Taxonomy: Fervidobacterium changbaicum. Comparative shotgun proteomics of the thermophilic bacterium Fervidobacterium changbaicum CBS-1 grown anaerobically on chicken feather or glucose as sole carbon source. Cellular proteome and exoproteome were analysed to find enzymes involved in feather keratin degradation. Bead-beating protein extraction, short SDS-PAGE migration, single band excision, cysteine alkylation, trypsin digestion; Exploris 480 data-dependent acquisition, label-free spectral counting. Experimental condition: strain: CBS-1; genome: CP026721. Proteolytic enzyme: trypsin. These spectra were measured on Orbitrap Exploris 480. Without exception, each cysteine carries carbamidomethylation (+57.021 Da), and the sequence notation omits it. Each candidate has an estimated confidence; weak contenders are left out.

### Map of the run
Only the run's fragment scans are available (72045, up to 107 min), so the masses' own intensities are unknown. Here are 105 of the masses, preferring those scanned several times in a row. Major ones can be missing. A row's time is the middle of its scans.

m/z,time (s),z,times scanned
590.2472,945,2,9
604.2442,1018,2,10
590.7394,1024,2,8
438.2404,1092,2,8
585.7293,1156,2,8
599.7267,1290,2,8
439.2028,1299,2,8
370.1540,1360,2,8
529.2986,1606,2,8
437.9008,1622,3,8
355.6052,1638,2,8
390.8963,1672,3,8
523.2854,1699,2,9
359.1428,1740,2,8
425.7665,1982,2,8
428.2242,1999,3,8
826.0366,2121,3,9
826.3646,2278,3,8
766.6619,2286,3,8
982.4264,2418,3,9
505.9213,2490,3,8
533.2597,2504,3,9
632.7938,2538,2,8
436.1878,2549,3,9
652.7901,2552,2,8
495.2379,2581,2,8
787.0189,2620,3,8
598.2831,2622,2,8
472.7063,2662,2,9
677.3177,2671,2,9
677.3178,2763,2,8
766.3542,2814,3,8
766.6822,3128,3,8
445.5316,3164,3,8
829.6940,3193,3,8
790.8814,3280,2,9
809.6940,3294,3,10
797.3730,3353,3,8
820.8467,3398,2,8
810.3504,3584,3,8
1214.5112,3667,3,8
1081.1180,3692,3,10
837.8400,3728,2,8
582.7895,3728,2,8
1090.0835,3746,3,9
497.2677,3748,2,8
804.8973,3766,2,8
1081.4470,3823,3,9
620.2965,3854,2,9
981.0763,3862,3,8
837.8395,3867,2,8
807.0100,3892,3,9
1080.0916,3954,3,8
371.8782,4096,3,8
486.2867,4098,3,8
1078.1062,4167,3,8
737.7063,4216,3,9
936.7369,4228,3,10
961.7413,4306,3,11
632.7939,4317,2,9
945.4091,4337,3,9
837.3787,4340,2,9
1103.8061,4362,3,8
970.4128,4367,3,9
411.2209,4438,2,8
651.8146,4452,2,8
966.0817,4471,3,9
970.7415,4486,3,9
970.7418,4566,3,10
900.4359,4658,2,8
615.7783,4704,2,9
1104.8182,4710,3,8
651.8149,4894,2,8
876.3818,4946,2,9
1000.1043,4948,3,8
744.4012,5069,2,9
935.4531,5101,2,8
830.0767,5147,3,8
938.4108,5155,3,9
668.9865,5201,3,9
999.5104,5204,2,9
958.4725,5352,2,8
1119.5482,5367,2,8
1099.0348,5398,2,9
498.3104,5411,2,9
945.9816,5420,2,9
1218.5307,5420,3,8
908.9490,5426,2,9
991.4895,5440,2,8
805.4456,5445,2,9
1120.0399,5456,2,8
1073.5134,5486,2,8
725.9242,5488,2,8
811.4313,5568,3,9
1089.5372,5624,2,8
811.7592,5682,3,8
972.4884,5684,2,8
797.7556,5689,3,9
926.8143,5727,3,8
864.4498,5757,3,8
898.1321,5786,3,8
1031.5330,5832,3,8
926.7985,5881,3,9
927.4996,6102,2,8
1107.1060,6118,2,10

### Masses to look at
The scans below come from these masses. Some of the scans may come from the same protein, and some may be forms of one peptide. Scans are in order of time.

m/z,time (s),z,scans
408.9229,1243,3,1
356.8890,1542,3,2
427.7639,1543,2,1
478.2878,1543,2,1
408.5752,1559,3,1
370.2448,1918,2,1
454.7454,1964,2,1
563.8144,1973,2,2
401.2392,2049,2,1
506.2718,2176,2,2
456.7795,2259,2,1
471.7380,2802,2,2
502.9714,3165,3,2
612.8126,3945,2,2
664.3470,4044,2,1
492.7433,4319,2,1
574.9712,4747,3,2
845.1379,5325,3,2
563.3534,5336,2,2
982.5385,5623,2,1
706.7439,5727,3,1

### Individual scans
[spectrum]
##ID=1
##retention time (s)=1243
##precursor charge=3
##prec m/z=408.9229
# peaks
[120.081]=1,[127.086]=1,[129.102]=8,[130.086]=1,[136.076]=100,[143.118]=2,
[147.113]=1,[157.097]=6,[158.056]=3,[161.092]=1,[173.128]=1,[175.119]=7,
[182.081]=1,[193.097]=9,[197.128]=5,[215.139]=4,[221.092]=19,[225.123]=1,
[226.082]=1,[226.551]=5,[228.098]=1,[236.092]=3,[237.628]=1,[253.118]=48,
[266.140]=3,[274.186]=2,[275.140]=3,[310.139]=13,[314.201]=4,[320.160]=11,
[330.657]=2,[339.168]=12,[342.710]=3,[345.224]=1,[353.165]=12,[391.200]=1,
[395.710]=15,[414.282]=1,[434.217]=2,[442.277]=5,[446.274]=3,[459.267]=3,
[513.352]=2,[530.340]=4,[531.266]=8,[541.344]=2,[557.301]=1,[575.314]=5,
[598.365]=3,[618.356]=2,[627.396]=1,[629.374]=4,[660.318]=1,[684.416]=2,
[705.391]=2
Peptide candidates:
1) RLTAVGPGGLKR, probability 90%
Peak identities: b2-NH3++ at 127.086, y1 at 175.119, y6++ at 314.201, y7++ at 342.710, a4 at 414.282, b4 at 442.277, a5 at 513.352, y5 at 530.340, b5 at 541.344, b6 at 598.365, y6 at 627.396, y7 at 684.416

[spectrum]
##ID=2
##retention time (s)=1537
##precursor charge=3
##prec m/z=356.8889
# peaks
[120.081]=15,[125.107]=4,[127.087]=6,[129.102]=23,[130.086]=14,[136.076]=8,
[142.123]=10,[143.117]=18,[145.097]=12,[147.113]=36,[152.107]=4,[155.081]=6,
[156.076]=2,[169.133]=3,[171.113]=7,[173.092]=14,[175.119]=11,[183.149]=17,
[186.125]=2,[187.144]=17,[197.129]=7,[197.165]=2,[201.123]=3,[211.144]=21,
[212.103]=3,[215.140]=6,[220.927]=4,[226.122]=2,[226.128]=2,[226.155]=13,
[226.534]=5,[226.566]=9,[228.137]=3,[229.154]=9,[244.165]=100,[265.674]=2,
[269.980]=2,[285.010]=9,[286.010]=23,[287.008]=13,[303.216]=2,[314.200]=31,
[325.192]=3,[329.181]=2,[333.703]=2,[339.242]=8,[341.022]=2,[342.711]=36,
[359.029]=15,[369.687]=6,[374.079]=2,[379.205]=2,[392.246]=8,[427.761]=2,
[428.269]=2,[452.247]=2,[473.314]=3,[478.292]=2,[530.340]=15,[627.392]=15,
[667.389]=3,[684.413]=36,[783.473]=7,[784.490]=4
Relative to scan 1, this peptide measures about 156.10 Da lighter. Recurring here: that scan's y1, y5, y6, y6++, y7 and y7++.
Peptide candidates:
1) LTAVGPGGLKR, probability 99%
Peak identities: y1 at 175.119, a2 at 187.144, b2-H2O at 197.129, GPG internal at 212.103, b2 at 215.140, y5++ at 265.674, y2 at 303.216, y6++ at 314.200, TAVG internal at 329.181, y7++ at 342.711, y8++ at 392.246, y9++ at 427.761, y4 at 473.314, y10++ at 478.292, y5 at 530.340, y6 at 627.392, y7-NH3 at 667.389, y7 at 684.413, y8 at 783.473

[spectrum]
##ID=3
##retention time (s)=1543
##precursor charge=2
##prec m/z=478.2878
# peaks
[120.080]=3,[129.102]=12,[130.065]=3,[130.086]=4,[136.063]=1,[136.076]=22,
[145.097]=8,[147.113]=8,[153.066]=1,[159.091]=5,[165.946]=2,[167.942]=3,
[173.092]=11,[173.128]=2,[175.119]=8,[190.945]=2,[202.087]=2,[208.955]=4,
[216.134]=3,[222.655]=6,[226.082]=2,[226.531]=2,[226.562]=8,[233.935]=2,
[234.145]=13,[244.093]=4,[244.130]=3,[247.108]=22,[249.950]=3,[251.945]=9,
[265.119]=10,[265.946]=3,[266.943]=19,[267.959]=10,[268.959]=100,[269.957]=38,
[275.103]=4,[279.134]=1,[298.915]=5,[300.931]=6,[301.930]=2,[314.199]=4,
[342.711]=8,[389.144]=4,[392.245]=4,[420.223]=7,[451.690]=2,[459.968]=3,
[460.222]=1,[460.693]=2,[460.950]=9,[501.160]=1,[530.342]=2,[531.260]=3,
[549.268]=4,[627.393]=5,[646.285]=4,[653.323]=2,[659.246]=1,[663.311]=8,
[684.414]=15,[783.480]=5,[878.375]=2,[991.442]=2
Relative to scan 2, the neutral mass is about 113.08 Da lighter. Shared peaks include scan 2's y1, y5, y6, y6++, y7, y7++, y8 and y8++.
Peptide candidates:
1) TAVGPGGLKR, probability 80%
2) none of these, probability 20%
Peak identities: a2 at 145.097, b2 at 173.092, y1 at 175.119, y6++ at 314.199, y7++ at 342.711, y8++ at 392.245, y5 at 530.342, y6 at 627.393, y7 at 684.414, y8 at 783.480

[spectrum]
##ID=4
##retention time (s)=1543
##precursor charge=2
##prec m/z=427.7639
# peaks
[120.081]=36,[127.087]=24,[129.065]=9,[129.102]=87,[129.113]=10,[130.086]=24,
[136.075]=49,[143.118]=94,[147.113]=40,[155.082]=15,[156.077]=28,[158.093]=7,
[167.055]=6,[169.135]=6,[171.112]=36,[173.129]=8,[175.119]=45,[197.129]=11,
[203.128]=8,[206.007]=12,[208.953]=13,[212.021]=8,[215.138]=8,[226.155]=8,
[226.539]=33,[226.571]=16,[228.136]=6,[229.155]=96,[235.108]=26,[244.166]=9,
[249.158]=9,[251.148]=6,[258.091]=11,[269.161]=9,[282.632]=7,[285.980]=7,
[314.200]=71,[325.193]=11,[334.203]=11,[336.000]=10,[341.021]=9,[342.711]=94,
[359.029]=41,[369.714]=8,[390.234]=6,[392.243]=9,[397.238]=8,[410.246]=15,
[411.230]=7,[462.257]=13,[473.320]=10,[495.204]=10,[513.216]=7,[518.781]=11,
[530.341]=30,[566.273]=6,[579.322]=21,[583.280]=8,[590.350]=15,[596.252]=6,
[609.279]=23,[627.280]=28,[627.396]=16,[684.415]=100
Compared with scan 2, the neutral mass is about 214.13 Da lighter. Shared peaks include that scan's y1, y4, y5, y6, y6++, y7, y7++ and y8++.
Peptide candidates:
1) AVGPGGLKR, probability 99%
Peak identities: R immonium at 129.113, a2 at 143.118, y1-NH3 at 158.093, b2 at 171.112, y1 at 175.119, b3 at 228.136, y6++ at 314.200, y7++ at 342.711, y8++ at 392.243, y4 at 473.320, y5 at 530.341, y6 at 627.396, y7 at 684.415

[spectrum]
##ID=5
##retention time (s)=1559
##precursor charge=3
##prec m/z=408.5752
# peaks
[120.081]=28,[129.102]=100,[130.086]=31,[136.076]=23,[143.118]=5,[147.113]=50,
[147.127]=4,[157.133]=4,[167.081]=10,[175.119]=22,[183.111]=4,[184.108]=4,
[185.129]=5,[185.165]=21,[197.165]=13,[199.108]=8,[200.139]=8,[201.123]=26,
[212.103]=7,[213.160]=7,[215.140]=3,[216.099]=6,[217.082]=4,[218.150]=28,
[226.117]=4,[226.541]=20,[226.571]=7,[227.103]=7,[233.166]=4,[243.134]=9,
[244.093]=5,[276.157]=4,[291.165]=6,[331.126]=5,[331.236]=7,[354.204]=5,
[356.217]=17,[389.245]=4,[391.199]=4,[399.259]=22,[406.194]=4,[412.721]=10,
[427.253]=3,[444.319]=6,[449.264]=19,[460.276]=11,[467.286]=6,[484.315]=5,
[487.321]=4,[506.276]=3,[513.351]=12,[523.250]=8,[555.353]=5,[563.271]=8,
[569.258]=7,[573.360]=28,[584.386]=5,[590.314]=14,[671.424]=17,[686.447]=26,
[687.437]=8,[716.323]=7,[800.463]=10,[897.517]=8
Peptide candidates:
1) IVNPESAPLKR, probability 99%
Peak identities: y1 at 175.119, a2 at 185.165, y3-NH3++ at 200.139, b2 at 213.160, y8++ at 449.264, y9++ at 506.276, y4 at 513.351, y5 at 584.386, y6 at 671.424, y7 at 800.463, y8 at 897.517

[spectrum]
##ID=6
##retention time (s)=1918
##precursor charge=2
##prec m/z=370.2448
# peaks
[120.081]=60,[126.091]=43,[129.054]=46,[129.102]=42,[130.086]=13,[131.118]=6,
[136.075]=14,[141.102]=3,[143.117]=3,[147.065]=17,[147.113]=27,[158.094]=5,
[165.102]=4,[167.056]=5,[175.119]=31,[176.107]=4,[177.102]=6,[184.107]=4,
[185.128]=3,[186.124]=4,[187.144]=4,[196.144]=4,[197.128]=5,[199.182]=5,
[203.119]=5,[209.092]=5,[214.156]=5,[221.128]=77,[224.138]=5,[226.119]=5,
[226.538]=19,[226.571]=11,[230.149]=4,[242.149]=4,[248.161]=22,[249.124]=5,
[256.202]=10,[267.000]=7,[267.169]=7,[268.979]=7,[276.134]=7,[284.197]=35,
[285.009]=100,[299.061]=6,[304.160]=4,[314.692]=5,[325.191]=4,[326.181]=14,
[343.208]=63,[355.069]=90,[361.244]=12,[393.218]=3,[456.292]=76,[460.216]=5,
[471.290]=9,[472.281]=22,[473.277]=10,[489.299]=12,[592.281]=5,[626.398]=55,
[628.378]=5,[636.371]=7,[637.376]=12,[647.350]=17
Peptide candidates:
1) LIGLPAR, probability 85%
2) none of these, probability 15%
Peak identities: y1-NH3 at 158.094, y1 at 175.119, a2 at 199.182, a3 at 256.202, b3 at 284.197, y3-NH3 at 326.181, y3 at 343.208, y4 at 456.292, y6 at 626.398

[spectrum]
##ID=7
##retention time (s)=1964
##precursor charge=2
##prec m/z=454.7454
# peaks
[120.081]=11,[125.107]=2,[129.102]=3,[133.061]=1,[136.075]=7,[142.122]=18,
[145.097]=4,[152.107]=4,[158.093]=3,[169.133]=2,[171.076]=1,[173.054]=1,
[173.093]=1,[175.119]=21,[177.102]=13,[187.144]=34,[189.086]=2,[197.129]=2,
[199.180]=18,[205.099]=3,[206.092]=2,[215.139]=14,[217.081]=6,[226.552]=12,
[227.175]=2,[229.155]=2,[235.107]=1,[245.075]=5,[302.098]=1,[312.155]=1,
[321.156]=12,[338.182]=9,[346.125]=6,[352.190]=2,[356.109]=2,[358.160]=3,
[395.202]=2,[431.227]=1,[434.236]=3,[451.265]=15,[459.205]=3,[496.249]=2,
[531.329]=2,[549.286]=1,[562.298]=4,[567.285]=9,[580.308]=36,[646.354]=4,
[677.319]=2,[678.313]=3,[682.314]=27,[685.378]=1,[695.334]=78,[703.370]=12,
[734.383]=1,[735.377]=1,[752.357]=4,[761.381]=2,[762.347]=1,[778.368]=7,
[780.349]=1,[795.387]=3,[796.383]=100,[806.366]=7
Peptide candidates:
1) LIDATYGR, probability 98%
Peak identities: Y immonium at 136.075, y1-NH3 at 158.093, y1 at 175.119, a2 at 199.180, b2 at 227.175, y3 at 395.202, y4 at 496.249, y5 at 567.285, y6 at 682.314, y7-NH3 at 778.368, y7 at 795.387
Probable co-eluting peptide: ITDEIYR (2+, m/z 455.24): b2 at 215.139, y2 at 338.182, y3 at 451.265, b4 at 459.205, y4 at 580.308, y5 at 695.334, y6 at 796.383

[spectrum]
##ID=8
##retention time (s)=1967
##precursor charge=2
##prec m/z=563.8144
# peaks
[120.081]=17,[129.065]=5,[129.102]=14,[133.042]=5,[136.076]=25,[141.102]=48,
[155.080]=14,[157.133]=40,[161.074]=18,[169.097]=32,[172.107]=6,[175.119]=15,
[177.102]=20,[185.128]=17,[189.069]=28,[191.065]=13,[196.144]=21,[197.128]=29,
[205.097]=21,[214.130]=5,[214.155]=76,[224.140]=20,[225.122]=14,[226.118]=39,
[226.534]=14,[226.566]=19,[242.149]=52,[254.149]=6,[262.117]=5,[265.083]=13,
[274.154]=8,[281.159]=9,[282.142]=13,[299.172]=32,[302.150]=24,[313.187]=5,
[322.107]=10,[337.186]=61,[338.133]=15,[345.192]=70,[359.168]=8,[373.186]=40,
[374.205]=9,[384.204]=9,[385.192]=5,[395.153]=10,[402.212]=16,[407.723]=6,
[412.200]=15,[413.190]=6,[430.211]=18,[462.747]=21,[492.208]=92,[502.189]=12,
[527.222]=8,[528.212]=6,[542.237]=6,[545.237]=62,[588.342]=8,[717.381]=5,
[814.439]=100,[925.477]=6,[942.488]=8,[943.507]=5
Peptide candidates:
1) AIQPETIAQR, probability 99%
Peak identities: a2 at 157.133, y1 at 175.119, b2 at 185.128, b3 at 313.187, y7++ at 407.723, y8-H2O++ at 462.747, y5 at 588.342, y6 at 717.381, y7 at 814.439, y8-NH3 at 925.477, y8 at 942.488

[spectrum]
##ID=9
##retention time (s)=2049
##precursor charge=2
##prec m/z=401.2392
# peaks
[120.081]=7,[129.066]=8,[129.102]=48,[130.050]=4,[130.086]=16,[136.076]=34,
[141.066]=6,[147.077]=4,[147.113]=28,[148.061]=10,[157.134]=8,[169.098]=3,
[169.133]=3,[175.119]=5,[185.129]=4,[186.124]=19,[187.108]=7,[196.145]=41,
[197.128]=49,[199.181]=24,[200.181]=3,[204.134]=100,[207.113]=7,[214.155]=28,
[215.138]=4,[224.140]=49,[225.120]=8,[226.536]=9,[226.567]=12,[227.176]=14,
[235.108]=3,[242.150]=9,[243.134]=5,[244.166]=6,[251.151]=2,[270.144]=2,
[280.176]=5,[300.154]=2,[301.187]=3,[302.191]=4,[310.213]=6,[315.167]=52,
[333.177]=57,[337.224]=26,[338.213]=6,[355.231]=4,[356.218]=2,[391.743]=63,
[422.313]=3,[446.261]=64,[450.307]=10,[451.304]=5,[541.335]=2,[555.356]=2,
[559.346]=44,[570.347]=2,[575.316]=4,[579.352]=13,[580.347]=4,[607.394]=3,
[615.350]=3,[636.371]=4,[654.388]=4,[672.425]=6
Peptide candidates:
1) EILIEGK, probability 99%
Peak identities: y1-H2O at 129.102, y1-NH3 at 130.086, y1 at 147.113, y2-H2O at 186.124, y2-NH3 at 187.108, IL-CO internal at 199.181, y2 at 204.134, a2 at 215.138, IL internal at 227.176, b2 at 243.134, y5++ at 280.176, IEG internal at 300.154, y3-H2O at 315.167, y3 at 333.177, b3 at 356.218, y4 at 446.261, y5-H2O at 541.335, y5 at 559.346, y6 at 672.425

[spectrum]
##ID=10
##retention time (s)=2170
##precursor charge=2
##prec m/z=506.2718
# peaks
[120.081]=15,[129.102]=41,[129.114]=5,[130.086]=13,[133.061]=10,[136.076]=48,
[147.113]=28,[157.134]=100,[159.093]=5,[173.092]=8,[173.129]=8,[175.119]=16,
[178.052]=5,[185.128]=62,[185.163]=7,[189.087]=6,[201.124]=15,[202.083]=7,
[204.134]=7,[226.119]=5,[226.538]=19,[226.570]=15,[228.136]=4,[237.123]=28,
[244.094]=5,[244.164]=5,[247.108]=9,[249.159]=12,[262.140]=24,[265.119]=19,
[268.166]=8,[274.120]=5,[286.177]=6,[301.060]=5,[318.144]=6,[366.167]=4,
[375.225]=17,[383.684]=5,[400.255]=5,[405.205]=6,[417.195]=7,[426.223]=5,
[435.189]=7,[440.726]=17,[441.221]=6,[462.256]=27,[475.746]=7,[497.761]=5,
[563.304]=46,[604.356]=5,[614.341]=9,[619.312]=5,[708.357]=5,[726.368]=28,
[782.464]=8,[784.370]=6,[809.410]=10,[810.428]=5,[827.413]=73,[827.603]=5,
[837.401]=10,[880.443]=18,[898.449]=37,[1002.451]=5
Peptide candidates:
1) LATYTSLDK, probability 99%
Peak identities: y1-H2O at 129.102, y1-NH3 at 130.086, Y immonium at 136.076, y1 at 147.113, a2 at 157.134, AT internal at 173.092, SL-CO internal at 173.129, b2 at 185.128, TS internal at 189.087, SL internal at 201.124, TY-CO internal at 237.123, TY-H2O internal at 247.108, y2 at 262.140, TY internal at 265.119, b3-H2O at 268.166, b3 at 286.177, TYT internal at 366.167, y3 at 375.225, y7-H2O++ at 405.205, TSLD internal at 417.195, y8-H2O++ at 440.726, y8-NH3++ at 441.221, y4 at 462.256, precursor-NH3++ at 497.761, y5 at 563.304, b6-H2O at 619.312, y6-H2O at 708.357, y6 at 726.368, y7-H2O at 809.410, y7 at 827.413, y8-H2O at 880.443, y8 at 898.449

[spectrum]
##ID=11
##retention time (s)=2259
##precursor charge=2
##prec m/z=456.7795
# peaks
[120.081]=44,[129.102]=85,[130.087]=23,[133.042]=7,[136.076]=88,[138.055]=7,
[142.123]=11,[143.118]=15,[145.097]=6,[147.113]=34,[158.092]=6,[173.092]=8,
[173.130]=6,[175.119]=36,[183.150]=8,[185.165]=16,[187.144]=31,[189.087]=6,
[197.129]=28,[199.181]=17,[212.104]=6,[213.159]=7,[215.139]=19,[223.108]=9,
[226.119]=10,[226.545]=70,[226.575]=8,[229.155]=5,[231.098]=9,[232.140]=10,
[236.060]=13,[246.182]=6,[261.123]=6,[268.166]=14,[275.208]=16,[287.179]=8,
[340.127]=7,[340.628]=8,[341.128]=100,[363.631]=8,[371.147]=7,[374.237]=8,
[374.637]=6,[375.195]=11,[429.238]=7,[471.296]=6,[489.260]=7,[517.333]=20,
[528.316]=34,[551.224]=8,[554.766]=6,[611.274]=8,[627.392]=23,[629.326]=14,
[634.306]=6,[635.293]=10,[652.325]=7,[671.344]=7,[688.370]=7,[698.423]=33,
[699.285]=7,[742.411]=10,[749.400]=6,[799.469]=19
Against scan 2, the neutral mass is about 156.10 Da lighter. Recurring here: that scan's b2. Shifted by that mass: that scan's y2 to 147.113 (y1 here), y5 to 374.237 (y4 here), y6 to 471.296 (y5 here), y7 to 528.316 (y6 here).
Peptide candidates:
1) LTAVGPGGLK, probability 99%
Peak identities: y1-H2O at 129.102, y1-NH3 at 130.087, y1 at 147.113, a2 at 187.144, b2-H2O at 197.129, GPG internal at 212.104, b2 at 215.139, b3-H2O at 268.166, y4 at 374.237, y5 at 471.296, y6 at 528.316, y7 at 627.392, y8 at 698.423, y9 at 799.469

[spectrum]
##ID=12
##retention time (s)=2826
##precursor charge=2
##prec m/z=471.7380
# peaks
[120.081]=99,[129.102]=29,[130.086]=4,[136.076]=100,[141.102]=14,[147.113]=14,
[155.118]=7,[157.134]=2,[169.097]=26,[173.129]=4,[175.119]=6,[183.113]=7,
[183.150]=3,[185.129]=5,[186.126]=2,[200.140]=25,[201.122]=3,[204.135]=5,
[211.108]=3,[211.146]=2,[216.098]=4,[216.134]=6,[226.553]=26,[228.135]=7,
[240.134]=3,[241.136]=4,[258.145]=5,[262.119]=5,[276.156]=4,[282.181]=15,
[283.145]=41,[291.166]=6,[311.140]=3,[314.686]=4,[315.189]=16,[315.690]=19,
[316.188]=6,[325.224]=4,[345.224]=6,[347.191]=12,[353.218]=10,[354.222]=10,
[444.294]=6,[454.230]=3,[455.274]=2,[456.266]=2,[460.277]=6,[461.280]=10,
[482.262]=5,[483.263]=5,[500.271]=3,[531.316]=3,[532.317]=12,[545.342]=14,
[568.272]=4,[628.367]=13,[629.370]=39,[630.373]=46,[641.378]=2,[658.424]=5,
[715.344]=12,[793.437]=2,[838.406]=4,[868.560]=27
Peptide candidates:
1) NIFNYSGK, probability 95%
Peak identities: F immonium at 120.081, y1-H2O at 129.102, y1-NH3 at 130.086, Y immonium at 136.076, y1 at 147.113, y2-H2O at 186.126, a2 at 200.140, y2 at 204.135, b2-NH3 at 211.108, b2 at 228.135, y3 at 291.166, y4 at 454.230, y5 at 568.272, y6 at 715.344
Probable co-eluting peptide: INTSKPLITVVAR (3+, m/z 471.29): y1 at 175.119, y3 at 345.224, y4 at 444.294, y5 at 545.342, y6 at 658.424, y8 at 868.560

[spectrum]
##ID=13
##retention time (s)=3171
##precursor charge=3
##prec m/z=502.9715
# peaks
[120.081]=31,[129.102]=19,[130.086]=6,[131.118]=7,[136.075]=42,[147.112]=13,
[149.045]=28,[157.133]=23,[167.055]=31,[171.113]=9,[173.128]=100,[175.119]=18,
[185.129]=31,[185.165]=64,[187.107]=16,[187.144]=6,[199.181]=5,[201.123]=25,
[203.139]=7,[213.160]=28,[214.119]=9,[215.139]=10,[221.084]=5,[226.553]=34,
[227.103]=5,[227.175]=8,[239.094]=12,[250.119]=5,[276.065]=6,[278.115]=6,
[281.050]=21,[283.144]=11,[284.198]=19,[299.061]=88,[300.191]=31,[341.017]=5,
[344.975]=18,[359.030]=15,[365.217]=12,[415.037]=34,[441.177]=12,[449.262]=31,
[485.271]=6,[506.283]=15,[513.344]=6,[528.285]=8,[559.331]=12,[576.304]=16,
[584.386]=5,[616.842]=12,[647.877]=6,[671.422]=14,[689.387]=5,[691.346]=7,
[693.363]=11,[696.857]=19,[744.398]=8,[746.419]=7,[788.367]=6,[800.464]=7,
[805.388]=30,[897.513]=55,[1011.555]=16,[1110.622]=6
Compared with scan 5, this peptide measures about 283.19 Da heavier. Recurring here: that scan's y1, y4, y5, y6, y7, y8, y8++ and y9++.
Peptide candidates:
1) VIAIVNPESAPLKR, probability 99%
Peak identities: y1 at 175.119, a2 at 185.165, b2 at 213.160, b3 at 284.198, y8++ at 449.262, y9++ at 506.283, y4 at 513.344, y5 at 584.386, y12++ at 647.877, y6 at 671.422, y7 at 800.464, y8 at 897.513, y9 at 1011.555, y10 at 1110.622

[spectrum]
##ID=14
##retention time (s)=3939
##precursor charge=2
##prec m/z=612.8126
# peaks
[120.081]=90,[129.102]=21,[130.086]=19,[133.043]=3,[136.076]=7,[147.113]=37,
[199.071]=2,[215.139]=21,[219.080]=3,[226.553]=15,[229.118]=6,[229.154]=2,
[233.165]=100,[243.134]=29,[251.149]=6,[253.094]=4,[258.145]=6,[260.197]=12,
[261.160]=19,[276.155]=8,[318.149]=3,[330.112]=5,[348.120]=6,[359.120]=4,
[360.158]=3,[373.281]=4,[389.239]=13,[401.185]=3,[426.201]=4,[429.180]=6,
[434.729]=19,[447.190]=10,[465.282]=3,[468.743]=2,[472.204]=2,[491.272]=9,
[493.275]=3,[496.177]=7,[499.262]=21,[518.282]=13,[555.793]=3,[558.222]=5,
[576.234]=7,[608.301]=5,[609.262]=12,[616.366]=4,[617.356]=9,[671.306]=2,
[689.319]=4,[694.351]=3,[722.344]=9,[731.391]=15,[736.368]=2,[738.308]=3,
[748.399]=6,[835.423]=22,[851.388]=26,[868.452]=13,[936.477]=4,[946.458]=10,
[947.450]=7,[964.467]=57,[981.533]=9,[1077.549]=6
Peptide candidates:
1) FIESMVEIEK, probability 99%
Peak identities: F immonium at 120.081, y1-H2O at 129.102, y1-NH3 at 130.086, y1 at 147.113, IE-CO internal at 215.139, SM internal at 219.080, VE internal at 229.118, a2 at 233.165, IE internal at 243.134, y2-H2O at 258.145, b2 at 261.160, y2 at 276.155, SMV internal at 318.149, ESM-H2O internal at 330.112, ESM internal at 348.120, MVE internal at 360.158, y3 at 389.239, ESMV internal at 447.190, y4 at 518.282, y5 at 617.356, y6 at 748.399, y7 at 835.423, y8-H2O at 946.458, y8 at 964.467, y9 at 1077.549

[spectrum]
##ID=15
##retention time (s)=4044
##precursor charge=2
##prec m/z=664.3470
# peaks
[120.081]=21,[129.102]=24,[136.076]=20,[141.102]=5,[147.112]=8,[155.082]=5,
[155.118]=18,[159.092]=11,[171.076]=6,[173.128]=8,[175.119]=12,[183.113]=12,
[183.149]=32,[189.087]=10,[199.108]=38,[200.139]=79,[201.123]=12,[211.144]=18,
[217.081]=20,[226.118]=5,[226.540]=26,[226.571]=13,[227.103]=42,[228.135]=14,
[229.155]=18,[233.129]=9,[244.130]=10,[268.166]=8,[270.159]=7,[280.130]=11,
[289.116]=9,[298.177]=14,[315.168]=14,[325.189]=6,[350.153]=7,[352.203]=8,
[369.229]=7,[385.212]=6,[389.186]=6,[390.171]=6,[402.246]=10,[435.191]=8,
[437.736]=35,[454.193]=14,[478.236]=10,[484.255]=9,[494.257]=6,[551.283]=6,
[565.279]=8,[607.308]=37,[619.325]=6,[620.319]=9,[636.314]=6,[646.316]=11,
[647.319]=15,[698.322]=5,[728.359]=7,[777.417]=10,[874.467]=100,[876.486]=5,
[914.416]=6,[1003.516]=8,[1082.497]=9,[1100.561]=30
Peptide candidates:
1) NLPEPGLPESFK, probability 99%
Peak identities: F immonium at 120.081, y1-H2O at 129.102, y1 at 147.112, a2 at 200.139, b2 at 228.135, PGL internal at 268.166, b3 at 325.189, y8++ at 437.736, b5 at 551.283, y5 at 607.308, y7 at 777.417, y8 at 874.467, y9 at 1003.516, y10 at 1100.561

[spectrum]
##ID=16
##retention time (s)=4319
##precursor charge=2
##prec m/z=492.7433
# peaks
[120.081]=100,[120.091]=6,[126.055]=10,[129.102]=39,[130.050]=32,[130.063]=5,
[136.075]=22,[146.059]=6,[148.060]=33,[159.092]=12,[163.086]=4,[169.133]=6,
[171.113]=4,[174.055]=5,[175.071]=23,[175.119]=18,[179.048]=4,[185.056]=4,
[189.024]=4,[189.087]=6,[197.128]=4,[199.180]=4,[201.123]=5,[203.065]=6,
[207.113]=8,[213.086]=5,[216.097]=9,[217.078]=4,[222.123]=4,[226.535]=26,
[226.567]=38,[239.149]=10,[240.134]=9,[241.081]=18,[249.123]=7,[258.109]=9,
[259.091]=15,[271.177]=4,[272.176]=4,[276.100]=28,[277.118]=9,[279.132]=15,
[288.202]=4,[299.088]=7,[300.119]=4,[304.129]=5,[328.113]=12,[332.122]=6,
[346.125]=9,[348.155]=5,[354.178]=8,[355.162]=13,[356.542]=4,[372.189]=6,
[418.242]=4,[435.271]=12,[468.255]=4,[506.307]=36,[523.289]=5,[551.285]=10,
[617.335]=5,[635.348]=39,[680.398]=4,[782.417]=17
Peptide candidates:
1) DSFEAFIR, probability 99%
Peak identities: F immonium at 120.081, a2 at 175.071, y1 at 175.119, b2-H2O at 185.056, b2 at 203.065, y2-NH3 at 271.177, y2 at 288.202, b3-H2O at 332.122, FEA internal at 348.155, y3-NH3 at 418.242, y3 at 435.271, y4 at 506.307, y5-H2O at 617.335, y5 at 635.348, y6 at 782.417

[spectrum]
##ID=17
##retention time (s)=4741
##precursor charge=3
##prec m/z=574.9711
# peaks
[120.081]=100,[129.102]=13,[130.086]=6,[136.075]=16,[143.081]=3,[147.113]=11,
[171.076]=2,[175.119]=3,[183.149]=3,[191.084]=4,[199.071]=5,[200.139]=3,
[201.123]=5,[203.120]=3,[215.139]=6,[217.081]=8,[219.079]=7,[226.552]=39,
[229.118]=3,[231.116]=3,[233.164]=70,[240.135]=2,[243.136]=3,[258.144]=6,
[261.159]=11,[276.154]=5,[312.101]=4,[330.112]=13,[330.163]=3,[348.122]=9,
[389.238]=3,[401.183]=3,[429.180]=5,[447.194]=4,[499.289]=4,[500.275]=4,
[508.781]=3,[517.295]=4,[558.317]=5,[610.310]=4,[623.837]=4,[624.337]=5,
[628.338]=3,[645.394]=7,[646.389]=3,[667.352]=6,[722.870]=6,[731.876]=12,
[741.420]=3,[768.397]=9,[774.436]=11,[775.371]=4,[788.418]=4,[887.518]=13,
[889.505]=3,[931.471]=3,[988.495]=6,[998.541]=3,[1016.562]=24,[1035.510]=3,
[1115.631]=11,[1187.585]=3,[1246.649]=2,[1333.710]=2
Relative to scan 14, the neutral mass is about 498.28 Da heavier. Shared peaks include scan 14's b2, y1, y2 and y3. Moved by the same mass: that scan's y4 to 1016.562 (y8 here), y5 to 1115.631 (y9 here), y7 to 1333.710 (y11 here).
Peptide candidates:
1) FIESMVEIEKQLEK, probability 99%
Peak identities: F immonium at 120.081, y1-H2O at 129.102, y1-NH3 at 130.086, y1 at 147.113, SM-CO internal at 191.084, ES-H2O internal at 199.071, VE-CO internal at 201.123, MV-CO internal at 203.120, ES internal at 217.081, SM internal at 219.079, VE internal at 229.118, MV internal at 231.116, a2 at 233.164, y2-H2O at 258.144, b2 at 261.159, y2 at 276.154, ESM-H2O internal at 330.112, IES internal at 330.163, ESM internal at 348.122, y3 at 389.238, y4-H2O at 499.289, y4-NH3 at 500.275, y8++ at 508.781, y4 at 517.295, y9++ at 558.317, y10++ at 623.837, y10++ isotope at 624.337, y5 at 645.394, y11++ at 667.352, y12-H2O++ at 722.870, y12++ at 731.876, y6 at 774.436, y13++ at 788.418, y7 at 887.518, y8-H2O at 998.541, y8 at 1016.562, y9 at 1115.631, y11 at 1333.710

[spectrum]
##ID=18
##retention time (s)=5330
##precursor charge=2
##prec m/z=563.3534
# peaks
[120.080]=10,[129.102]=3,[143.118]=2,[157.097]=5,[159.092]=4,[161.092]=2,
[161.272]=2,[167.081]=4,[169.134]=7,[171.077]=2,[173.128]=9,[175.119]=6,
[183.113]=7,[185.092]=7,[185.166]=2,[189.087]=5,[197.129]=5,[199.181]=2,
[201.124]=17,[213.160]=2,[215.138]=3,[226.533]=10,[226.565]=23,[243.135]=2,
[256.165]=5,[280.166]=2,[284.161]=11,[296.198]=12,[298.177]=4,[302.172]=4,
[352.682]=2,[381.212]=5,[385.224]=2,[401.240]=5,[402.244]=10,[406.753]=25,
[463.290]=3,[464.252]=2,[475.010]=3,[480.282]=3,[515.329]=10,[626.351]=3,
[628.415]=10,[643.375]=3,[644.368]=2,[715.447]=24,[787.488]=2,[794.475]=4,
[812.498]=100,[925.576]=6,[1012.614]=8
Peptide candidates:
1) ISIPSLINLR, probability 99%
Peak identities: PS-CO internal at 157.097, PS-H2O internal at 167.081, a2 at 173.128, y1 at 175.119, b2-H2O at 183.113, PS internal at 185.092, b2 at 201.124, SIP-H2O internal at 280.166, b3-H2O at 296.198, SIP internal at 298.177, y3-NH3 at 385.224, y3 at 402.244, y7++ at 406.753, y8++ at 463.290, b5-H2O at 480.282, y4 at 515.329, y5 at 628.415, y6 at 715.447, y7 at 812.498, y8 at 925.576, y9 at 1012.614

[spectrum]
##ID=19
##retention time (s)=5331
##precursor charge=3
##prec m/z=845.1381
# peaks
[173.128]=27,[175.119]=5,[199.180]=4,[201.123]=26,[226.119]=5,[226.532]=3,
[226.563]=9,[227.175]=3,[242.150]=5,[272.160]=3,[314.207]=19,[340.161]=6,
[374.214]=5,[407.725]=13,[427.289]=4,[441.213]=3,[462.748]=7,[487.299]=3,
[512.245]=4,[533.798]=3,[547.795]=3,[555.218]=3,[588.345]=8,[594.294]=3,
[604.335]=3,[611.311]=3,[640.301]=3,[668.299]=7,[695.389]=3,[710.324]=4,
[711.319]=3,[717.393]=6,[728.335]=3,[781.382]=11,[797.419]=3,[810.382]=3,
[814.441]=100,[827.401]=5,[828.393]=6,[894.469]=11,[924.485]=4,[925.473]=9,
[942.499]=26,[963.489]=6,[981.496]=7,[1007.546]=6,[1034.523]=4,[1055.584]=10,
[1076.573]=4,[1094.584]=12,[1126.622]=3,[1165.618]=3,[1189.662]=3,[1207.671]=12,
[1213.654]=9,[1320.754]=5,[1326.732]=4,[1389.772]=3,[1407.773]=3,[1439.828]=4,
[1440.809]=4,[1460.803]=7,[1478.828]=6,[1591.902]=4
Compared with scan 8, this peptide measures about 1406.78 Da heavier. Shared peaks include scan 8's y1, y5, y6, y7, y7++ and y8. Shifted by that mass: scan 8's b2 to 1591.902 (b15 here).
Peptide candidates:
1) SILITDSNHIILSAIQPETIAQR, probability 99%
Peak identities: a2 at 173.128, y1 at 175.119, IL-CO internal at 199.180, b2 at 201.123, QP internal at 226.119, IL internal at 227.175, IQ internal at 242.150, LSA internal at 272.160, b3 at 314.207, y3 at 374.214, y7++ at 407.725, b4 at 427.289, y8-H2O++ at 462.748, y4 at 487.299, b10++ at 547.795, y5 at 588.345, b11++ at 604.335, b13-H2O++ at 695.389, y6 at 717.393, y7-NH3 at 797.419, y7 at 814.441, y8-H2O at 924.485, y8-NH3 at 925.473, y8 at 942.499, b9-H2O at 963.489, b9 at 981.496, y9 at 1055.584, b10-H2O at 1076.573, b10 at 1094.584, y10 at 1126.622, b11-H2O at 1189.662, b11 at 1207.671, y11 at 1213.654, b12 at 1320.754, y12 at 1326.732, b13-H2O at 1389.772, b13 at 1407.773, y13 at 1439.828, b14-H2O at 1460.803, b14 at 1478.828, b15 at 1591.902

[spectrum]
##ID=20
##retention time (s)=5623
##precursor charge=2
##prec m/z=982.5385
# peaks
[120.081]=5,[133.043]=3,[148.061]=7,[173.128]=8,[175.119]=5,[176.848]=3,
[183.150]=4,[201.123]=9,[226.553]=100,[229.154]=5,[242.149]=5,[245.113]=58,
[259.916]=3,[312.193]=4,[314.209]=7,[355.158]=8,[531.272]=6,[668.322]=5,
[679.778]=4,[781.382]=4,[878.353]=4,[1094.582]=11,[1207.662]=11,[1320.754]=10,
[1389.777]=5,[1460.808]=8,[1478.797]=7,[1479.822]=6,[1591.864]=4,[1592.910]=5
Relative to scan 19, the neutral mass is about 569.33 Da lighter. The peaks in common include scan 19's b2, b3, b10, b11, b12 and b14. Shifted by that mass: that scan's y6 to 148.061 (y1 here), y7 to 245.113 (y2 here).
Peptide candidates:
1) SILITDSNHIILSAIQPE, probability 90%
Peak identities: y1 at 148.061, a2 at 173.128, b2 at 201.123, IQ internal at 242.149, y2 at 245.113, b3 at 314.209, y3-H2O at 355.158, b10 at 1094.582, b11 at 1207.662, b12 at 1320.754, b13-H2O at 1389.777, b14-H2O at 1460.808, b14 at 1478.797

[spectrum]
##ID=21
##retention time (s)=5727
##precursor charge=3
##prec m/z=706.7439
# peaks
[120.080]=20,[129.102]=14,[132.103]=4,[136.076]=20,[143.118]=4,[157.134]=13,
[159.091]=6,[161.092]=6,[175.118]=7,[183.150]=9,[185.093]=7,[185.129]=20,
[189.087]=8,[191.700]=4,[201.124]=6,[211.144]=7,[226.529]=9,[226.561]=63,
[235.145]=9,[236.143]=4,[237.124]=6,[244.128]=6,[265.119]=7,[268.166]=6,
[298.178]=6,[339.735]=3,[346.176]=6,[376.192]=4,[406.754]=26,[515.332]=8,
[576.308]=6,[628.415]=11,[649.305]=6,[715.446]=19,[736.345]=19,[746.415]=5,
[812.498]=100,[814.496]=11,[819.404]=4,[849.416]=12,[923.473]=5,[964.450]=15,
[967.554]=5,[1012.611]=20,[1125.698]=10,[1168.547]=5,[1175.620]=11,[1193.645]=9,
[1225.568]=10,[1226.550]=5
Against scan 18, this peptide measures about 992.52 Da heavier. The peaks in common include that scan's y1, y4, y5, y6, y7, y7++ and y9. Shifted by that mass: scan 18's b2 to 1193.645 (b11 here).
Peptide candidates:
1) LATYTSLDKISIPSLINLR, probability 99%
Peak identities: Y immonium at 136.076, a2 at 157.134, TS-CO internal at 161.092, y1 at 175.118, IP-CO internal at 183.150, PS internal at 185.093, b2 at 185.129, TS internal at 189.087, SL internal at 201.124, IP internal at 211.144, TY-CO internal at 237.124, DK internal at 244.128, TY internal at 265.119, b3-H2O at 268.166, SIP internal at 298.178, y7++ at 406.754, y4 at 515.332, y5 at 628.415, y6 at 715.446, y7 at 812.498, y17++ at 967.554, y9 at 1012.611, y10 at 1125.698, b11-H2O at 1175.620, b11 at 1193.645

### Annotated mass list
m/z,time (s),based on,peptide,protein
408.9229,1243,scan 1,RLTAVGPGGLKR,rpoB
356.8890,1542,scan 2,LTAVGPGGLKR,rpoB
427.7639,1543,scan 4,AVGPGGLKR,rpoB
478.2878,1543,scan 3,TAVGPGGLKR (uncertain),"rpoB, if the peptide is right"
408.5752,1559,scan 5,IVNPESAPLKR,Putative regulatory protein CBS1_07360 (A0ABX5QTU3)
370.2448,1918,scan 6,LIGLPAR,MoxR family ATPase (A0ABX5QVH7)
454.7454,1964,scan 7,LIDATYGR,Putative regulatory protein CBS1_07360 (A0ABX5QTU3)
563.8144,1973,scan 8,AIQPETIAQR,Putative regulatory protein CBS1_07360 (A0ABX5QTU3)
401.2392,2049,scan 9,EILIEGK,MoxR family ATPase (A0ABX5QVH7)
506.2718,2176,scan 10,LATYTSLDK,rpoB
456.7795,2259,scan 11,LTAVGPGGLK,rpoB
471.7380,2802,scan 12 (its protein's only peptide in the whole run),NIFNYSGK,DUF1576 domain-containing protein (A0ABX5QPV8) (rests on one peptide)
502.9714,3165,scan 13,VIAIVNPESAPLKR,Putative regulatory protein CBS1_07360 (A0ABX5QTU3)
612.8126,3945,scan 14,FIESMVEIEK,Putative regulatory protein CBS1_07360 (A0ABX5QTU3)
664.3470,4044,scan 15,NLPEPGLPESFK,rpoB
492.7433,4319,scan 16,DSFEAFIR,MoxR family ATPase (A0ABX5QVH7)
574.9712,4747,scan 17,FIESMVEIEKQLEK,Putative regulatory protein CBS1_07360 (A0ABX5QTU3)
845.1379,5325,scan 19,SILITDSNHIILSAIQPETIAQR,Putative regulatory protein CBS1_07360 (A0ABX5QTU3)
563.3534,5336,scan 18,ISIPSLINLR,rpoB
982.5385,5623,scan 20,SILITDSNHIILSAIQPE,Putative regulatory protein CBS1_07360 (A0ABX5QTU3)
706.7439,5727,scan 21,LATYTSLDKISIPSLINLR,rpoB

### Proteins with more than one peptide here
- Scans 1, 2, 4, 10, 11, 15, 18 and 21: 8 peptides of DNA-directed RNA polymerase subunit beta (rpoB, A0ABX5QTE0). These scans cover residues 440-458, 491-502 and 1143-1154 of its 1182 residues. Scan 3 may belong here too.
- Scans 5, 7, 8, 13, 14, 17, 19 and 20: 8 peptides of Putative regulatory protein CBS1_07360 (CBS1_07360, A0ABX5QTU3). These scans cover residues 18-31, 42-49 and 53-89 of its 93 residues.
- Scans 6, 9 and 16: 3 peptides of MoxR family ATPase (CBS1_05055, A0ABX5QVH7). These scans cover residues 59-65, 252-258 and 311-318 of its 347 residues.